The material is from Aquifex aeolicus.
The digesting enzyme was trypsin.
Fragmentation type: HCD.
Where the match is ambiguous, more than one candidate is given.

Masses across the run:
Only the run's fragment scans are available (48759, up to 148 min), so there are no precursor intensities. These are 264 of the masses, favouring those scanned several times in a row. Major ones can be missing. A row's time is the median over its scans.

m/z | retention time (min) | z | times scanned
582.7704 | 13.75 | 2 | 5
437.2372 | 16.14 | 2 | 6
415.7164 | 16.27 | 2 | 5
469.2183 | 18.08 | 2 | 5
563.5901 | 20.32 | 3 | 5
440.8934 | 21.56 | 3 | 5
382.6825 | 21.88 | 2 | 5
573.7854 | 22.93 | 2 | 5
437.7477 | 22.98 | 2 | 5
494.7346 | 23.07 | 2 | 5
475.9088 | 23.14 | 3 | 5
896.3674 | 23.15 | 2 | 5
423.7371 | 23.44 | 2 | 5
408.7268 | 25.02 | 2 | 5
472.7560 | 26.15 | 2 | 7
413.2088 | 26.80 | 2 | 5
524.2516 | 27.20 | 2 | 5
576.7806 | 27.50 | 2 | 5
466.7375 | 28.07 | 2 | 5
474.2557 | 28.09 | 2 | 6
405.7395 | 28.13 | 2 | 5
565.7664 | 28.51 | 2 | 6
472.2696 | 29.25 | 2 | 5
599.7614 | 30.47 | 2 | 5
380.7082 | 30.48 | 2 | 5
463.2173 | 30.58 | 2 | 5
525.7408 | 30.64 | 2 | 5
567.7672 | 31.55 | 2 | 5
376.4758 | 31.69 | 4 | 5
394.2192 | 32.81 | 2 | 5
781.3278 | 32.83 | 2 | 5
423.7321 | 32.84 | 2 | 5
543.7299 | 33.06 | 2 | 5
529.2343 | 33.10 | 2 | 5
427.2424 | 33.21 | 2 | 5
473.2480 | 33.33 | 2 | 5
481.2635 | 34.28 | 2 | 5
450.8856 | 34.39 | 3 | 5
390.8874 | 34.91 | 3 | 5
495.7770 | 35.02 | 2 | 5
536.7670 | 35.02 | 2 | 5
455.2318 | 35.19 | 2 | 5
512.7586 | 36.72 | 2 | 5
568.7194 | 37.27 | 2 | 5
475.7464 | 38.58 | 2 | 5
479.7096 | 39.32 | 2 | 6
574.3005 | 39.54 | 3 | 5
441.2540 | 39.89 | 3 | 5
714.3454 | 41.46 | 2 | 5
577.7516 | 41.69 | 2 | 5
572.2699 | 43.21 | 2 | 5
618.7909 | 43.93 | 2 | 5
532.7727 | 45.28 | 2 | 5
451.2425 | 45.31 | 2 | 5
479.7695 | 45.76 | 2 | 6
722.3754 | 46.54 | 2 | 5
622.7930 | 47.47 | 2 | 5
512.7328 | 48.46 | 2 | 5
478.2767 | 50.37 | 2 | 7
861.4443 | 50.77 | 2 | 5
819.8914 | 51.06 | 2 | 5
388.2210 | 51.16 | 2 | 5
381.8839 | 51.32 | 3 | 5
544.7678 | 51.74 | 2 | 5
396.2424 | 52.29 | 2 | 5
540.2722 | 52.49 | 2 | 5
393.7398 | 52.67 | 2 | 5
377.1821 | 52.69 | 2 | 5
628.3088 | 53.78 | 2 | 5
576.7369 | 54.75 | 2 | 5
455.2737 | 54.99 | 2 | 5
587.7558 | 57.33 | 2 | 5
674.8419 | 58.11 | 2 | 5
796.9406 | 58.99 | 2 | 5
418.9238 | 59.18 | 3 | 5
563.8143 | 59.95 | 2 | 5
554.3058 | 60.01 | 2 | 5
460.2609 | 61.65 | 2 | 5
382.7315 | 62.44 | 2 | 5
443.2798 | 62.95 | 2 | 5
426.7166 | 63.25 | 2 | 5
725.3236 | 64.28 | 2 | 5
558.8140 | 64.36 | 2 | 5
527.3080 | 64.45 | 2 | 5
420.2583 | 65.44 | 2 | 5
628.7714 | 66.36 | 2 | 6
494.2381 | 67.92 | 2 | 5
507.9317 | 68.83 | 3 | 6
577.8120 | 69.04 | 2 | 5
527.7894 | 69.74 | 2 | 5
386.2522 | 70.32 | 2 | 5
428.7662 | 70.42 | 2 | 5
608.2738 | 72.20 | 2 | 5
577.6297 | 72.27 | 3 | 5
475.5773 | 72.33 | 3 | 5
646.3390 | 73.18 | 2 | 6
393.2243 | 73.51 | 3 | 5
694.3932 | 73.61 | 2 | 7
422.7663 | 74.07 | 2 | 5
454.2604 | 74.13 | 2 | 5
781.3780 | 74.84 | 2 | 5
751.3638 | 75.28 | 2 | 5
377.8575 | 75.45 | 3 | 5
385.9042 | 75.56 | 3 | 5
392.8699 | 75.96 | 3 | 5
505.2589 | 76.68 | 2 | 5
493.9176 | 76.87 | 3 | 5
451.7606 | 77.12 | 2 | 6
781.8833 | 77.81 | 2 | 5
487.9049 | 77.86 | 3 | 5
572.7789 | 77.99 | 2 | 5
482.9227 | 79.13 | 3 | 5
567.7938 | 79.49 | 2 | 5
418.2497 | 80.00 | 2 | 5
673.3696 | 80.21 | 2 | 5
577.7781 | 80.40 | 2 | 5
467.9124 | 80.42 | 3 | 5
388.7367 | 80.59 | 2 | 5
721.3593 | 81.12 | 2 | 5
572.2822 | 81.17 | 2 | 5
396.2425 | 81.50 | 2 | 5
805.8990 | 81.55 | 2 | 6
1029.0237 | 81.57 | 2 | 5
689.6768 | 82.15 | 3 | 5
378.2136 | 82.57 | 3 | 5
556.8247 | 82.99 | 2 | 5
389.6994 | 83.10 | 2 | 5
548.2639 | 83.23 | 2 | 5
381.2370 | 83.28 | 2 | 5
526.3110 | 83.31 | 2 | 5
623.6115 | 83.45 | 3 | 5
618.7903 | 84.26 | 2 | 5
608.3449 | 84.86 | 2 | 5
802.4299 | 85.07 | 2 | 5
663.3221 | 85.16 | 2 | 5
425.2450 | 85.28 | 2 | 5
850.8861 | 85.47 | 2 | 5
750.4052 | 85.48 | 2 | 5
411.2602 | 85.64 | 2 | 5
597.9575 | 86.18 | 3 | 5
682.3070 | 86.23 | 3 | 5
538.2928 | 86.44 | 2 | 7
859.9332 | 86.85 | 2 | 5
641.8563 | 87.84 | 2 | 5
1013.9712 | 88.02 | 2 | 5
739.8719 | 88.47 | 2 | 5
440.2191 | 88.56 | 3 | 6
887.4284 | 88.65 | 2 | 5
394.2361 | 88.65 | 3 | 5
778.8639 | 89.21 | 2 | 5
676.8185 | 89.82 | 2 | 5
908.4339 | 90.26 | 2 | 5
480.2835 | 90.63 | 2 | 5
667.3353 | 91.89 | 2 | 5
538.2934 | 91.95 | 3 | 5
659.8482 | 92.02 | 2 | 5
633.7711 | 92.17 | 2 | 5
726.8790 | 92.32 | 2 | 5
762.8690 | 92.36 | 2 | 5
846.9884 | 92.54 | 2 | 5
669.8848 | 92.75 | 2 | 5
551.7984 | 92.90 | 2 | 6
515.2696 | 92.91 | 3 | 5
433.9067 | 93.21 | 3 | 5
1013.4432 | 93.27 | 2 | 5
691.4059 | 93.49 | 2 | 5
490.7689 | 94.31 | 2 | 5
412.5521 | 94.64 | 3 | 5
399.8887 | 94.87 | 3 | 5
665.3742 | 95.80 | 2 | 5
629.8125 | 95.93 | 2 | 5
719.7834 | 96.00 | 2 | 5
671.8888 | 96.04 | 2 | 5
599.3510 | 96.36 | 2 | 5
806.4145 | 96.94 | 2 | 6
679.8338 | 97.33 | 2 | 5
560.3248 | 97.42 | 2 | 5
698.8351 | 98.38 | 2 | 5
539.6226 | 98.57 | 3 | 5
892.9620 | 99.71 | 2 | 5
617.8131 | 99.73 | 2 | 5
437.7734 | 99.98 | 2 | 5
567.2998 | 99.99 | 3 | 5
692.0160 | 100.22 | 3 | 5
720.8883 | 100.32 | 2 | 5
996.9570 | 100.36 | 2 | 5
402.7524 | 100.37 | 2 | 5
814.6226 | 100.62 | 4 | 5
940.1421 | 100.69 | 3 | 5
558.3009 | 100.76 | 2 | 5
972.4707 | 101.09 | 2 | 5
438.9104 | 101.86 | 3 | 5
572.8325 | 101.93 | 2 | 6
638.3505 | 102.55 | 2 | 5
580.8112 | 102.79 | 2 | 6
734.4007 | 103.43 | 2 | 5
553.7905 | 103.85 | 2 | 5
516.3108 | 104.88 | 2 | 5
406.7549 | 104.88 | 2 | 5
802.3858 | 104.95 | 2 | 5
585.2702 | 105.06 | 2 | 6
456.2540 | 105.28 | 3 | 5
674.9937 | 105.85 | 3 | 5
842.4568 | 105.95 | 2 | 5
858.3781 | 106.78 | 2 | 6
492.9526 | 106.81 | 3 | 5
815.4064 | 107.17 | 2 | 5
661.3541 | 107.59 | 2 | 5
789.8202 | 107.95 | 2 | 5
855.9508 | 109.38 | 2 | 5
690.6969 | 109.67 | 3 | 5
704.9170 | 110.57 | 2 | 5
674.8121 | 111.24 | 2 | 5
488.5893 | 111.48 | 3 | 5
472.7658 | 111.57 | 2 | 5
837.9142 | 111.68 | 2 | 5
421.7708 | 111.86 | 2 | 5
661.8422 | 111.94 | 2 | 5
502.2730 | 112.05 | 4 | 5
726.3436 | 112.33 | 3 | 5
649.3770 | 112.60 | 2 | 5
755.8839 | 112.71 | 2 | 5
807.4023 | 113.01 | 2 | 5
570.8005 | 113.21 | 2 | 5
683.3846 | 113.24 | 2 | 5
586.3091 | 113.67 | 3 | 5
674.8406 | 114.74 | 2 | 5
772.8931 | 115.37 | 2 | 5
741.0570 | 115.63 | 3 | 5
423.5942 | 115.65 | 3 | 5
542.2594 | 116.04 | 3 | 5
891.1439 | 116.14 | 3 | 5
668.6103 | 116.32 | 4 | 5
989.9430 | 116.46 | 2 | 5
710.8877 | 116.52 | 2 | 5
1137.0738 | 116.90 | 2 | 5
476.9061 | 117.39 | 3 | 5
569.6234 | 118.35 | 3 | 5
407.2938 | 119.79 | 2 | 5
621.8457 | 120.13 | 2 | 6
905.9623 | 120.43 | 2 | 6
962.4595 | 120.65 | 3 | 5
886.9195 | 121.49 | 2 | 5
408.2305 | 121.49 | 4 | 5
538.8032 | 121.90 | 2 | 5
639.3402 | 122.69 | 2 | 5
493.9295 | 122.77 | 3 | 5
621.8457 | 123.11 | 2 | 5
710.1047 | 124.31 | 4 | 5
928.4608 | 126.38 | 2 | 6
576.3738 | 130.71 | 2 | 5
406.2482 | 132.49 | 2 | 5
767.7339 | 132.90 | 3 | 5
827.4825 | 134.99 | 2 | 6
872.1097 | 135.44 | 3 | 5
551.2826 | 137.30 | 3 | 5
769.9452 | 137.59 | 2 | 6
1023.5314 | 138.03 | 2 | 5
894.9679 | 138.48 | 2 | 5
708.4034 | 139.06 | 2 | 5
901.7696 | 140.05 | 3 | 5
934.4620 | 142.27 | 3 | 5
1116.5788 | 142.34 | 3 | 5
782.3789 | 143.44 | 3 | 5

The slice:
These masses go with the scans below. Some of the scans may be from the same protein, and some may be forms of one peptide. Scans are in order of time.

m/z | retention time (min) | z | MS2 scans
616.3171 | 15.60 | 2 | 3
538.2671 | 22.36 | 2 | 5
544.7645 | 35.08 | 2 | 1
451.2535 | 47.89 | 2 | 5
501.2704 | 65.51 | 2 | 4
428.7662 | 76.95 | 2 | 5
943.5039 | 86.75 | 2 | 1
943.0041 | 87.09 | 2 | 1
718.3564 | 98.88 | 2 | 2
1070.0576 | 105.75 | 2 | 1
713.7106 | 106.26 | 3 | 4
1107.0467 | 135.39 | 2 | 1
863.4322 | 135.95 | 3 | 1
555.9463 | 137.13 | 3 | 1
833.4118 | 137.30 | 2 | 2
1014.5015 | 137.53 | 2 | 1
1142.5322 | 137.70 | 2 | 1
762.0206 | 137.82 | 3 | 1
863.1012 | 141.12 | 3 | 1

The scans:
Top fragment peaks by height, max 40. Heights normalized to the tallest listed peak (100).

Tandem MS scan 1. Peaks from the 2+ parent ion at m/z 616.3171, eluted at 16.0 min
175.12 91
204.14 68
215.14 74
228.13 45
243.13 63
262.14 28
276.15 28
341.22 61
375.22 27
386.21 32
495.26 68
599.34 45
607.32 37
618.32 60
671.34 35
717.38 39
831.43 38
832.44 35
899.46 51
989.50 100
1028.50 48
Fragment annotation: y1 +R = 175.12; y5 = 618.32; y6 +V = 717.38; y7 +N = 831.43; y9 +GT = 989.50; y9^2+ = 495.26; b2 +LE = 243.13; a2 = 215.14; prec-18^2+ = 607.32
Peptide call: LEGTNVEEGKR
Assignment confidence: 99%
Source protein: Succinate--CoA ligase [ADP-forming] subunit beta (sucC, O67546)

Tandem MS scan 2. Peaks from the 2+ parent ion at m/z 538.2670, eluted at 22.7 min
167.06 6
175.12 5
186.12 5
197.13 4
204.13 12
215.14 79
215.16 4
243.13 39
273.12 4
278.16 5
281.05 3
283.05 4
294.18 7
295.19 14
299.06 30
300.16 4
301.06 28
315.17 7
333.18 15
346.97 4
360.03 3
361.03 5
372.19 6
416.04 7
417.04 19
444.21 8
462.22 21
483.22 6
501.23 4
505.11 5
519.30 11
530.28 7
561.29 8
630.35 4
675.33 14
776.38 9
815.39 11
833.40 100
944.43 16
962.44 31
Against scan 1, this peptide measures about 156.10 Da lighter. Recurring here: that scan's b2. Moved by the same mass: that scan's y5 to 462.22 (y4 here), y6 to 561.29 (y5 here), y7 to 675.33 (y6 here), y9 to 833.40 (y8 here).
Fragment annotation: y2 +GK = 204.13; y3 +E = 333.18; y4 +E = 462.22; y5 +V = 561.29; y6 +N = 675.33; y7 +T = 776.38; y8 +G = 833.40; y9 +E = 962.44; b2 +LE = 243.13; b3 +G = 300.16; y2-18 = 186.12; y3-18 = 315.17; y4-18 = 444.21; y8-18 = 815.39; y9-18 = 944.43; a2 = 215.14; internal GTN = 273.12; internal GTNV = 372.19
Peptide call: LEGTNVEEGK
Assignment confidence: 99%
Source protein: Succinate--CoA ligase [ADP-forming] subunit beta (sucC, O67546)

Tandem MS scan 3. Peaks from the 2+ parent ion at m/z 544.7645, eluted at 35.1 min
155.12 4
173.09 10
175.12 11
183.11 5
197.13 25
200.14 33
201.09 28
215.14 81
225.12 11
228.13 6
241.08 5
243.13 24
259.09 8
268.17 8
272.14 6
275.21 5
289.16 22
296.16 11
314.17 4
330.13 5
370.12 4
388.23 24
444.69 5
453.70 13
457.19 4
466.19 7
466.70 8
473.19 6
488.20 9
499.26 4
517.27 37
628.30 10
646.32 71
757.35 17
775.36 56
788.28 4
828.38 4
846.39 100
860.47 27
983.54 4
Fragment annotation: y1 +R = 175.12; y2 +N = 289.16; y3 +V = 388.23; y4 +E = 517.27; y5 +E = 646.32; y6 +E = 775.36; y7 +A = 846.39; b2 +EL = 243.13; b3 +A = 314.17; y2-17 = 272.14; y4-18 = 499.26; y5-18 = 628.30; y6-18 = 757.35; y7-18 = 828.38; b2-18 = 225.12; b3-18 = 296.16; a2 = 215.14; internal AE-28 = 173.09; internal AE = 201.09; internal EE-18 = 241.08; internal EE = 259.09; internal AEE = 330.13
Peptide call: ELAEEEVNR
Assignment confidence: 99%
Source protein: Peptide chain release factor 1 (prfA, O67032)

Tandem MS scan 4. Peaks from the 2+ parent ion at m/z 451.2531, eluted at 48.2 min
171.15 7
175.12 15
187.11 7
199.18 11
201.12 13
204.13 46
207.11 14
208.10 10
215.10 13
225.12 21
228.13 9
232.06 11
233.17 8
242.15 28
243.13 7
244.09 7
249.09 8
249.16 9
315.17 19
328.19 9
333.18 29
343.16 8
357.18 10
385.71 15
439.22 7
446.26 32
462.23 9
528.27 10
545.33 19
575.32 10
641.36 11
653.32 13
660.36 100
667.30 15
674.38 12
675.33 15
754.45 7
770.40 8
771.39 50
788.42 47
Fragment annotation: y2 +GK = 204.13; y3 +E = 333.18; y4 +L = 446.26; y5 +V = 545.33; y6 +D = 660.36; y7 +Q = 788.42; b2 +LQ = 242.15; b3 +D = 357.18; y2-17 = 187.11; y3-18 = 315.17; y7-18 = 770.40; y7-17 = 771.39; y7-18^2+ = 385.71; b2-17 = 225.12; b4-17 = 439.22; internal DV = 215.10; internal LE = 243.13; internal QD = 244.09; internal DVL = 328.19; internal QDV = 343.16
Peptide call: LQDVLEGK
Assignment confidence: 99%
Source protein: Peptide chain release factor 1 (prfA, O67032)

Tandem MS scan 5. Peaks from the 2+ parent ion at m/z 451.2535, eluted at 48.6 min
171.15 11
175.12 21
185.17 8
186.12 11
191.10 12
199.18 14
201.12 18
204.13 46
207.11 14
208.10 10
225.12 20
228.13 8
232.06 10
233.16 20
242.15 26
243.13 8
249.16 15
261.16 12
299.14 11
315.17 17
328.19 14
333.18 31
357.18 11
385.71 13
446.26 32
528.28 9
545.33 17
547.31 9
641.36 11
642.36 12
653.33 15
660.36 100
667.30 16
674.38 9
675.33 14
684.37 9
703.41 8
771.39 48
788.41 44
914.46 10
Same precursor as scan 4 and at about the same time. The peaks in common include scan 4's b2, b3, y2, y3, y4, y5, y6 and y7.
Fragment annotation: y2 +GK = 204.13; y3 +E = 333.18; y4 +L = 446.26; y5 +V = 545.33; y6 +D = 660.36; y7 +Q = 788.41; b2 +LQ = 242.15; b3 +D = 357.18; y2-18 = 186.12; y3-18 = 315.17; y7-17 = 771.39; y7-18^2+ = 385.71; b2-17 = 225.12; internal LE = 243.13; internal DVL = 328.19
Peptide call: LQDVLEGK
Assignment confidence: 99%
Source protein: Peptide chain release factor 1 (prfA, O67032)

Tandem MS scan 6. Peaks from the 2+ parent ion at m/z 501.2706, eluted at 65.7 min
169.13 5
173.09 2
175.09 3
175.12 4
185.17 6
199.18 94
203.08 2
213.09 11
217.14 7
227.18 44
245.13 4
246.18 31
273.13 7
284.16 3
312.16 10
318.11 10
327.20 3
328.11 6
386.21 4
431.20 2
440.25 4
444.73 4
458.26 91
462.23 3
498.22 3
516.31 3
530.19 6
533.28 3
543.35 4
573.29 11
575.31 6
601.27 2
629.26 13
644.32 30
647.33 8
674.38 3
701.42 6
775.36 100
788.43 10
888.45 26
Fragment annotation: y2 +VK = 246.18; y4 +PD = 458.26; y5 +D = 573.29; y6 +A = 644.32; y7 +M = 775.36; y8 +L = 888.45; y8^2+ = 444.73; b2 +IL = 227.18; y4-18 = 440.25; a2 = 199.18; internal MA-28 = 175.09; internal MA = 203.08; internal DP = 213.09; internal LM-28 = 217.14; internal LM = 245.13; internal PDV = 312.16; internal MAD = 318.11; internal DPD = 328.11; internal LMAD = 431.20
Peptide call: ILMADPDVK
Assignment confidence: 99%
Source protein: Succinate--CoA ligase [ADP-forming] subunit beta (sucC, O67546)

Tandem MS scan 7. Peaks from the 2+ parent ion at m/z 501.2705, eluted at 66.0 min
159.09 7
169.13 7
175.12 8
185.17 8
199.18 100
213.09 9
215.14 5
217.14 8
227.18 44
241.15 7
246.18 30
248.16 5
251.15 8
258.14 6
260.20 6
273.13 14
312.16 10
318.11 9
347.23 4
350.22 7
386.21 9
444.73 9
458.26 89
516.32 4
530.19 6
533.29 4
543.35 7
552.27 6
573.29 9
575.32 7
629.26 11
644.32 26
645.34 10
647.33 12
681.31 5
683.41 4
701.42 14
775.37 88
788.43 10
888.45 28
Same precursor as scan 6 and at about the same time. Recurring here: scan 6's b2, y2, y4, y5, y6, y7, y8 and y8^2+.
Fragment annotation: y2 +VK = 246.18; y4 +PD = 458.26; y5 +D = 573.29; y6 +A = 644.32; y7 +M = 775.37; y8 +L = 888.45; y8^2+ = 444.73; b2 +IL = 227.18; a2 = 199.18; internal DP = 213.09; internal PDV = 312.16; internal MAD = 318.11
Peptide call: ILMADPDVK
Assignment confidence: 99%
Source protein: Succinate--CoA ligase [ADP-forming] subunit beta (sucC, O67546)

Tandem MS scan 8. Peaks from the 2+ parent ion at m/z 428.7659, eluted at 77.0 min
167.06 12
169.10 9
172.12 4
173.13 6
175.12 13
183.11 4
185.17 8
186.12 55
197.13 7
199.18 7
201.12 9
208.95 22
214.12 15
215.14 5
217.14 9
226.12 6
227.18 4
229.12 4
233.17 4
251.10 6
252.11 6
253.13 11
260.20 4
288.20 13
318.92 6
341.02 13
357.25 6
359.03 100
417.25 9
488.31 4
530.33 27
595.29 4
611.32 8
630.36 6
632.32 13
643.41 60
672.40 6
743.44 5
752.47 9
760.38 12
Fragment annotation: y1 +R = 175.12; y2 +I = 288.20; y3 +E = 417.25; y4 +L = 530.33; y5 +I = 643.41; b2 +NV = 214.12; a2 = 186.12
Peptide call: NVILEIR
Assignment confidence: 99%
Source protein: Peptide chain release factor 1 (prfA, O67032)

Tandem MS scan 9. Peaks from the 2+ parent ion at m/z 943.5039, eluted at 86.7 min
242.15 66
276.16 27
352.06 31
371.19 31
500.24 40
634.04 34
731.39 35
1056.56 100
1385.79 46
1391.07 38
Fragment annotation: y2 +EK = 276.16; y6 = 731.39; y9 +PEV = 1056.56; b2 +LQ = 242.15; b3 +E = 371.19; b4 +E = 500.24
Peptide call: LQEELSKPEVIQDVEK isolated at M+2
Assignment confidence: 90%
Source protein: Peptide chain release factor 1 (prfA, O67032)

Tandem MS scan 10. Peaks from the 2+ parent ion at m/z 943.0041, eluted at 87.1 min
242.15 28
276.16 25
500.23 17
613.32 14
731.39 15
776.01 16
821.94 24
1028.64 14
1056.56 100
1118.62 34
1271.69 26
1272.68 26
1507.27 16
Fragment annotation: y2 +EK = 276.16; y6 = 731.39; y9 +PEV = 1056.56; y11 +SK = 1271.69; y14^2+ +EEL = 821.94; b2 +LQ = 242.15; b4 +EE = 500.23; b5 +L = 613.32
Peptide call: LQEELSKPEVIQDVEK isolated at M+1
Assignment confidence: 90%
Source protein: Peptide chain release factor 1 (prfA, O67032)

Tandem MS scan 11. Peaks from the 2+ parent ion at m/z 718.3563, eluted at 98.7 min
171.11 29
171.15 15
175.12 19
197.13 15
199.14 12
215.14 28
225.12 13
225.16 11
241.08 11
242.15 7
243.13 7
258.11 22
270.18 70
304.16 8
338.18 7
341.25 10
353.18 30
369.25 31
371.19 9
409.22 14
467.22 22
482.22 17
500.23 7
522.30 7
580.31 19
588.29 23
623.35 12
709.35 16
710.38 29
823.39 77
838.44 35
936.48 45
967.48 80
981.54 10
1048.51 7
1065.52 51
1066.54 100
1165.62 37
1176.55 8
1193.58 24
Fragment annotation: y1 +R = 175.12; y2 +E = 304.16; y3 +Y = 467.22; y4 +L = 580.31; y5 +E = 709.35; y6 +N = 823.39; y7 +I = 936.48; y8 +E = 1065.52; y9 +Q = 1193.58; b2 +EL = 243.13; b3 +Q = 371.19; b4 +E = 500.23; y9-17 = 1176.55; y9-18^2+ = 588.29; b2-18 = 225.12; b3-18 = 353.18; b4-18 = 482.22; a2 = 215.14; internal LQ = 242.15; internal QE = 258.11
Peptide call: ELQEINELYER
Assignment confidence: 99%
Source protein: Peptide chain release factor 1 (prfA, O67032)
Likely co-fragmented peptide: GIVVVEQSTIAYR [z=2] - b2 = 171.11; b3 = 270.18; y2 = 338.18; b4 = 369.25; y3 = 409.22; y4 = 522.30; y5 = 623.35; y6 = 710.38; y7 = 838.44; y8 = 967.48; y9 = 1066.54; y10 = 1165.62

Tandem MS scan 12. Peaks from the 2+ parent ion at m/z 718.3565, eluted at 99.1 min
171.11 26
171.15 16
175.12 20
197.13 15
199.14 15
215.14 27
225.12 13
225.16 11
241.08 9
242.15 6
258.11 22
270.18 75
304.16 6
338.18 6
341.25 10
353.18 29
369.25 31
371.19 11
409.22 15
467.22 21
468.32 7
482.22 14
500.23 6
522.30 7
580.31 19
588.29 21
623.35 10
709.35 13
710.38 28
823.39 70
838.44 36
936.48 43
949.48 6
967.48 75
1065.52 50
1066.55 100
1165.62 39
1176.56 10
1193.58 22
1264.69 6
Same precursor as scan 11 and at about the same time. Shared peaks include scan 11's y2, y3, y4, y5, y6, y7, y8 and y9.
Fragment annotation: y1 +R = 175.12; y2 +E = 304.16; y3 +Y = 467.22; y4 +L = 580.31; y5 +E = 709.35; y6 +N = 823.39; y7 +I = 936.48; y8 +E = 1065.52; y9 +Q = 1193.58; b3 +ELQ = 371.19; b4 +E = 500.23; y9-17 = 1176.56; y9-18^2+ = 588.29; b2-18 = 225.12; b3-18 = 353.18; b4-18 = 482.22; a2 = 215.14; internal LQ = 242.15; internal QE = 258.11
Peptide call: ELQEINELYER
Assignment confidence: 99%
Source protein: Peptide chain release factor 1 (prfA, O67032)
Likely co-fragmented peptide: GIVVVEQSTIAYR [z=2] - b2 = 171.11; b3 = 270.18; y2 = 338.18; b4 = 369.25; y3 = 409.22; b5 = 468.32; y4 = 522.30; y5 = 623.35; y6 = 710.38; y7 = 838.44; y8 = 967.48; y9 = 1066.55; y10 = 1165.62; y11 = 1264.69

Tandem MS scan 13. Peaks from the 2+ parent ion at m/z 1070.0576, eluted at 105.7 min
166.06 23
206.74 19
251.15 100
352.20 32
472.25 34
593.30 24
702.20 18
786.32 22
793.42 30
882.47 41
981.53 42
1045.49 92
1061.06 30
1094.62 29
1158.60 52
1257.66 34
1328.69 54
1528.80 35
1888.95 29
Fragment annotation: y9 = 1045.49; y10 +L = 1158.60; y11 +V = 1257.66; y12 +A = 1328.69; y14 +TV = 1528.80; y18 = 1888.95; b2 +IH = 251.15; b3 +T = 352.20; b9 = 882.47; b10 +V = 981.53; b11 +L = 1094.62; b6-18 = 593.30; b8-18 = 793.42; prec-18^2+ = 1061.06
Peptide call: IHTSTATVAVLPEVDETDIK
Assignment confidence: 90%
Source protein: Peptide chain release factor 1 (prfA, O67032)

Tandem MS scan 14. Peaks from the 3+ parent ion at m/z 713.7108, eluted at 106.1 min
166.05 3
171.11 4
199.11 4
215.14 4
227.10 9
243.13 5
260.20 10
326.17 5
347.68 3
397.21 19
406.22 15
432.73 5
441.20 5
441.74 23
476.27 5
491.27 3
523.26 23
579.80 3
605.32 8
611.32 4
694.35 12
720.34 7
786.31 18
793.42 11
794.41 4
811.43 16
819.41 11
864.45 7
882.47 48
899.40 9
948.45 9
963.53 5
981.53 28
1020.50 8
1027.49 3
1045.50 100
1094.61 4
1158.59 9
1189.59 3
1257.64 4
The same neutral mass as scan 13, in a different charge state and at about the same time. The peaks in common include scan 13's b9, b10, b11, y9 and y10.
Fragment annotation: y2 +IK = 260.20; y4 +TD = 476.27; y5 +E = 605.32; y6 +D = 720.34; y7 +V = 819.41; y8 +E = 948.45; y9 +P = 1045.50; y9^2+ = 523.26; y10 +L = 1158.59; y10^2+ = 579.80; b6 = 611.32; b8 +TV = 811.43; b8^2+ = 406.22; b9 +A = 882.47; b9^2+ = 441.74; b10 +V = 981.53; b10^2+ = 491.27; b11 +L = 1094.61; y9-18 = 1027.49; b7-18 = 694.35; b7-18^2+ = 347.68; b8-18 = 793.42; b8-18^2+ = 397.21; b9-18 = 864.45; b9-18^2+ = 432.73; b10-18 = 963.53; internal VA = 171.11; internal PE-28 = 199.11; internal PE = 227.10; internal PEV = 326.17; internal PEVD = 441.20
Peptide call: IHTSTATVAVLPEVDETDIK
Assignment confidence: 98%
Source protein: Peptide chain release factor 1 (prfA, O67032)

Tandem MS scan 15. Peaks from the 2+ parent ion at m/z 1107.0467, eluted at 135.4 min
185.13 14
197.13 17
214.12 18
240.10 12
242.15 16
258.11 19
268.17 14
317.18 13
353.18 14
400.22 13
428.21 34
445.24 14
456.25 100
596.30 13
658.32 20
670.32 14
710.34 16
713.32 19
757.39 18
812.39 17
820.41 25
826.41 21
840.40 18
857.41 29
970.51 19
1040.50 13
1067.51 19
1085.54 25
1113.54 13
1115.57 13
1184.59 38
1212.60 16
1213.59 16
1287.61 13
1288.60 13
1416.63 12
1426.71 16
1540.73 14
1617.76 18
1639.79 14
Fragment annotation: y3 +IAN = 317.18; y4 +Q = 445.24; y16 = 1617.76; b2 +LA = 185.13; b3 +G = 242.15; b5 +GE = 428.21; b7 +PA = 596.30; b8 +N = 710.34; b9 +F = 857.41; b10 +L = 970.51; b11 +D = 1085.54; b12 +V = 1184.59; b16 = 1426.71; b17 +N = 1540.73; b18 +V = 1639.79; b9-17 = 840.40; b11-18 = 1067.51; a5 = 400.22; internal NV = 214.12; internal EQ-18 = 240.10; internal EQ = 258.11; internal PANFLD = 658.32
Peptide call: LAGGEPANFLDVGGGANVEQIAN
Assignment confidence: 99%
Source protein: Succinate--CoA ligase [ADP-forming] subunit beta (sucC, O67546)

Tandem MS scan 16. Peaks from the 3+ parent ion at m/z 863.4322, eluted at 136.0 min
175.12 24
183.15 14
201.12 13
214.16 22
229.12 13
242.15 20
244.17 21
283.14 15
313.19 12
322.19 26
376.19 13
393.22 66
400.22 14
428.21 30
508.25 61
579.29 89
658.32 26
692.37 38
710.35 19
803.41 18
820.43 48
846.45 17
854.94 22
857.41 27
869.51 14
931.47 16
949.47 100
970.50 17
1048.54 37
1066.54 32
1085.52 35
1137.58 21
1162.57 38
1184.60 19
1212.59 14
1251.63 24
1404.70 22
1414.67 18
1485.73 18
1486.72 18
Against scan 15, the neutral mass is about 375.20 Da heavier. Shared peaks include that scan's b3, b5, b8, b9, b10, b11 and b12. Moved by the same mass: that scan's y3 to 692.37 (y6 here), y4 to 820.43 (y7 here).
Fragment annotation: y1 +R = 175.12; y2 +F = 322.19; y3 +A = 393.22; y4 +N[Deamidated] = 508.25; y5 +A = 579.29; y6 +I = 692.37; y7 +Q = 820.43; y8 +E = 949.47; y9 +V = 1048.54; y10 +N = 1162.57; y14 = 1404.70; b3 +LAG = 242.15; b5 +GE = 428.21; b8 +PAN = 710.35; b9 +F = 857.41; b10 +L = 970.50; b11 +D = 1085.52; b12 +V = 1184.60; y7-17 = 803.41; y8-18 = 931.47; y15-18 = 1485.73; y15-17 = 1486.72; a3 = 214.16; a5 = 400.22; internal LD-28 = 201.12; internal LD = 229.12; internal PAN = 283.14; internal QIA = 313.19; internal FLD = 376.19; internal PANFLD = 658.32
Peptide call: LAGGEPANFLDVGGGANVEQIAN[Deamidated]AFR
Assignment confidence: 99%
Source protein: Succinate--CoA ligase [ADP-forming] subunit beta (sucC, O67546)

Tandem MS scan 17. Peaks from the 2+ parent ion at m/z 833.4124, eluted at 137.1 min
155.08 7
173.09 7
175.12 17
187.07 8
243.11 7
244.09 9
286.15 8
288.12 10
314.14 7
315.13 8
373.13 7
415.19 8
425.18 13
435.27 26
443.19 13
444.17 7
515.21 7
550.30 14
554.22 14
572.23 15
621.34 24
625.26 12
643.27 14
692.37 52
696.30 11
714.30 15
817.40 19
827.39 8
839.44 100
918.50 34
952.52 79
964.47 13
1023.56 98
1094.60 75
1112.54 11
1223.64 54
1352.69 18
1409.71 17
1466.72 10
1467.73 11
Fragment annotation: y1 +R = 175.12; y3 +LF = 435.27; y4 +D = 550.30; y5 +A = 621.34; y6 +A = 692.37; y7 +F = 839.44; y8 +L = 952.52; y9 +A = 1023.56; y10 +A = 1094.60; y11 +E = 1223.64; y12 +E = 1352.69; y13 +G = 1409.71; y14 +G = 1466.72; b5 = 314.14; b6 +E = 443.19; b7 +E = 572.23; b8 +A = 643.27; b9 +A = 714.30; b10 +L = 827.39; b6-18 = 425.18; b7-18 = 554.22; b8-18 = 625.26; b9-18 = 696.30; a5 = 286.15; a6 = 415.19; internal GE = 187.07; internal GAGG = 243.11; internal GGE = 244.09; internal AGGE = 315.13; internal GGEE = 373.13; y14 M+1 = 1467.73
Peptide call: AGAGGEEAALFAADLFR
Assignment confidence: 99%
Source protein: Peptide chain release factor 1 (prfA, O67032)

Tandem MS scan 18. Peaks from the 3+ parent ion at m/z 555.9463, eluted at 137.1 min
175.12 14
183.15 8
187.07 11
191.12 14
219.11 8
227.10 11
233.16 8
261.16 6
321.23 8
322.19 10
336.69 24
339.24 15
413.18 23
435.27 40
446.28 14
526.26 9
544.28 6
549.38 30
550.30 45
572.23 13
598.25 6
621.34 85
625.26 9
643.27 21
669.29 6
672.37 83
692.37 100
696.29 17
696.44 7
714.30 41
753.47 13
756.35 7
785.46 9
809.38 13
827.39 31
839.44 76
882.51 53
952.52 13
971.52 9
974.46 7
Same neutral mass as scan 17, in a different charge state and at about the same time. Shared peaks include scan 17's b10, y1, y3, y4, y5, y6, y7 and y8.
Fragment annotation: y1 +R = 175.12; y2 +F = 322.19; y3 +L = 435.27; y4 +D = 550.30; y5 +A = 621.34; y6 +A = 692.37; y7 +F = 839.44; y8 +L = 952.52; b7 = 572.23; b8 +A = 643.27; b9 +A = 714.30; b10 +L = 827.39; b11 +F = 974.46; b8-18 = 625.26; b9-18 = 696.29; b10-18 = 809.38; internal GE = 187.07; internal FA-28 = 191.12; internal FA = 219.11; internal LF-28 = 233.16; internal LF = 261.16
Peptide call: AGAGGEEAALFAADLFR
Assignment confidence: 99%
Source protein: Peptide chain release factor 1 (prfA, O67032)
Likely co-fragmented peptide: KPIPLFGEIPEWLK [z=3] - b3 = 339.24; y3 = 446.28; b5 = 549.38; y5 = 672.37; b6 = 696.44; b7 = 753.47; y6 = 785.46; b8 = 882.51; y8 = 971.52

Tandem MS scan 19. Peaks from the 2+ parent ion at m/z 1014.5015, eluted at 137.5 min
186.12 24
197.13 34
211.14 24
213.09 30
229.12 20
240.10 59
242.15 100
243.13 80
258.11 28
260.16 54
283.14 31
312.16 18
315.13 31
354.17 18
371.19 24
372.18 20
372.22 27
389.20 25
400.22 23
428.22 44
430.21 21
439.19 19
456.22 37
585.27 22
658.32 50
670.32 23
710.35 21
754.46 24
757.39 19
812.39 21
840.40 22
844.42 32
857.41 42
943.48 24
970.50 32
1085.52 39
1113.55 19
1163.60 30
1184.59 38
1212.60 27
Against scan 15, this peptide measures about 185.09 Da lighter. The peaks in common include that scan's b3, b5, b8, b9, b10, b11 and b12.
Fragment annotation: y2 +QI = 260.16; y3 +E = 389.20; y9 = 844.42; y10 +V = 943.48; b3 +LAG = 242.15; b5 +GE = 428.22; b8 +PAN = 710.35; b9 +F = 857.41; b10 +L = 970.50; b11 +D = 1085.52; b12 +V = 1184.59; y2-17 = 243.13; y3-18 = 371.19; y3-17 = 372.18; b9-17 = 840.40; a5 = 400.22; internal LD = 229.12; internal EQ-18 = 240.10; internal EQ = 258.11; internal PAN = 283.14; internal AGGE = 315.13; internal PANF = 430.21; internal PANFLD = 658.32
Peptide call: LAGGEPANFLDVGGGANVEQI
Assignment confidence: 90%
Source protein: Succinate--CoA ligase [ADP-forming] subunit beta (sucC, O67546)

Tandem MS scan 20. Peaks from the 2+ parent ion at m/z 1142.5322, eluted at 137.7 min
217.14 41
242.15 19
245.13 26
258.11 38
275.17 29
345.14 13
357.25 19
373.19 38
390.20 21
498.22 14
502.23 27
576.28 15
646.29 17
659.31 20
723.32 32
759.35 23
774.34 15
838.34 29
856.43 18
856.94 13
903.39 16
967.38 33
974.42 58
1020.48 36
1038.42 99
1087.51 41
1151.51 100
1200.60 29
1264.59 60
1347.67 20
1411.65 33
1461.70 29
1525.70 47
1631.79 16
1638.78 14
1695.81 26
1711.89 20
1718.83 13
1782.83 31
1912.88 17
Fragment annotation: y3 +GAK = 275.17; y4 +D = 390.20; y5 +W = 576.28; y6 +M[Oxidation] = 723.32; y7 +D = 838.34; y8 +E = 967.38; y9 +A = 1038.42; y10 +I = 1151.51; y11 +I = 1264.59; y12 +F = 1411.65; y13 +N = 1525.70; y14 +L = 1638.78; y15 +G = 1695.81; y16 +S = 1782.83; b2 +ML = 245.13; b3 +Q = 373.19; b4 +E = 502.23; b6 +SG = 646.29; b9 +LNF = 1020.48; y6-64 = 659.31; y7-64 = 774.34; y8-64 = 903.39; y9-64 = 974.42; y10-64 = 1087.51; y13-64 = 1461.70; y16-64 = 1718.83; a2 = 217.14; internal LQ = 242.15; internal QE = 258.11; internal QES = 345.14
Peptide call: MLQESGLNFIIAEDM[Oxidation]WDGAK
Assignment confidence: 99%
Source protein: Succinate--CoA ligase [ADP-forming] subunit beta (sucC, O67546)

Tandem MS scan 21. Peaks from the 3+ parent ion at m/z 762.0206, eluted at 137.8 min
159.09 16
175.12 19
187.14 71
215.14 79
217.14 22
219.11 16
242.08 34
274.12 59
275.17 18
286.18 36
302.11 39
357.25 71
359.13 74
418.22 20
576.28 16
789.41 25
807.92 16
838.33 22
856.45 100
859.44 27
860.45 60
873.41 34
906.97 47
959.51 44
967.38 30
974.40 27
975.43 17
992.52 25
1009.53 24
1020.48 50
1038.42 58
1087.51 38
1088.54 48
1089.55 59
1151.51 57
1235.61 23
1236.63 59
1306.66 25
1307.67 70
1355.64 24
The same neutral mass as scan 20, at another charge and at about the same time. The peaks in common include scan 20's b9, y3, y5, y7, y8, y9 and y10.
Fragment annotation: y3 +GAK = 275.17; y5 +WD = 576.28; y7 +DM[Oxidation] = 838.33; y8 +E = 967.38; y9 +A = 1038.42; y10 +I = 1151.51; b8 = 873.41; b9 +F = 1020.48; y10-64 = 1087.51; a2 = 217.14; internal WDG = 359.13; imm(W) = 159.09
Peptide call: MLQESGLNFIIAEDM[Oxidation]WDGAK
Assignment confidence: 90%
Source protein: Succinate--CoA ligase [ADP-forming] subunit beta (sucC, O67546)

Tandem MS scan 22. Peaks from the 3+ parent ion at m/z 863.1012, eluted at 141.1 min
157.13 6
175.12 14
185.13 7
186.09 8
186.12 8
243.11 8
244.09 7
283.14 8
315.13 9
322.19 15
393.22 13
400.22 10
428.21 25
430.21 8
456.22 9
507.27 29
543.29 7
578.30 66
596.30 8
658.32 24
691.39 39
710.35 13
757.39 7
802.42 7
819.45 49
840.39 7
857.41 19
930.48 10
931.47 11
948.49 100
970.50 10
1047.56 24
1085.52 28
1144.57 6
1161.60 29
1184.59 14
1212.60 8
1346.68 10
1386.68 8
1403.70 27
Relative to scan 16, the neutral mass is about 0.99 Da lighter. The peaks in common include that scan's b8, b9, b10, b11, b12, y1, y2 and y3. Moved by the same mass: scan 16's y4 to 507.27, y5 to 578.30, y6 to 691.39, y7 to 819.45, y8 to 948.49.
Fragment annotation: y1 +R = 175.12; y2 +F = 322.19; y3 +A = 393.22; y4 +N = 507.27; y5 +A = 578.30; y6 +I = 691.39; y7 +Q = 819.45; y8 +E = 948.49; y9 +V = 1047.56; y10 +N = 1161.60; y13 +GGA = 1346.68; y14 +G = 1403.70; b2 +LA = 185.13; b5 +GGE = 428.21; b7 +PA = 596.30; b8 +N = 710.35; b9 +F = 857.41; b10 +L = 970.50; b11 +D = 1085.52; b12 +V = 1184.59; y7-17 = 802.42; y8-18 = 930.48; y8-17 = 931.47; y10-17 = 1144.57; y14-17 = 1386.68; b9-17 = 840.39; a2 = 157.13; a5 = 400.22; internal AN = 186.09; internal GAN = 243.11; internal GGE = 244.09; internal PAN = 283.14; internal AGGE = 315.13; internal PANF = 430.21; internal PANFL = 543.29; internal PANFLD = 658.32
Peptide call: LAGGEPANFLDVGGGANVEQIANAFR
Assignment confidence: 99%
Source protein: Succinate--CoA ligase [ADP-forming] subunit beta (sucC, O67546)

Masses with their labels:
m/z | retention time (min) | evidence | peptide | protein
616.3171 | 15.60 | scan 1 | LEGTNVEEGKR | sucC
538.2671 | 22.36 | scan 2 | LEGTNVEEGK | sucC
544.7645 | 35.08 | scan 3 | ELAEEEVNR | prfA
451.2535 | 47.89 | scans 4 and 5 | LQDVLEGK | prfA
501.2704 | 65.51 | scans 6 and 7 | ILMADPDVK | sucC
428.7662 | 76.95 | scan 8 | NVILEIR | prfA
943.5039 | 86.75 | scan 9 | LQEELSKPEVIQDVEK isolated at M+2 | prfA
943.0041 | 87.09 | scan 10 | LQEELSKPEVIQDVEK isolated at M+1 | prfA
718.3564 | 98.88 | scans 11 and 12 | ELQEINELYER | prfA
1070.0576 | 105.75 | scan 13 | IHTSTATVAVLPEVDETDIK | prfA
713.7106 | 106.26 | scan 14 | IHTSTATVAVLPEVDETDIK | prfA
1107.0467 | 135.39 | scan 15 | LAGGEPANFLDVGGGANVEQIAN | sucC
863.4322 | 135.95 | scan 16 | LAGGEPANFLDVGGGANVEQIAN[Deamidated]AFR | sucC
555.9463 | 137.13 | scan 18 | AGAGGEEAALFAADLFR | prfA
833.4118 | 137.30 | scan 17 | AGAGGEEAALFAADLFR | prfA
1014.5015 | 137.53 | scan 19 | LAGGEPANFLDVGGGANVEQI | sucC
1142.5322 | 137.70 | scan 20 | MLQESGLNFIIAEDM[Oxidation]WDGAK | sucC
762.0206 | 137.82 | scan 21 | MLQESGLNFIIAEDM[Oxidation]WDGAK | sucC
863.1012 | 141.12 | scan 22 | LAGGEPANFLDVGGGANVEQIANAFR | sucC

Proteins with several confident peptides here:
- Scans 1, 2, 6, 7, 15, 16, 19, 20, 21 and 22: 7 peptides of Succinate--CoA ligase [ADP-forming] subunit beta (sucC, O67546). These scans cover residues 274-308 and 345-375 of its 385 residues.
- Scans 3, 4, 5, 8, 9, 10, 11, 12, 13, 14, 17 and 18: 7 peptides of Peptide chain release factor 1 (prfA, O67032). These scans cover residues 20-35, 45-55, 79-87, 113-136, 199-218 and 331-338 of its 362 residues.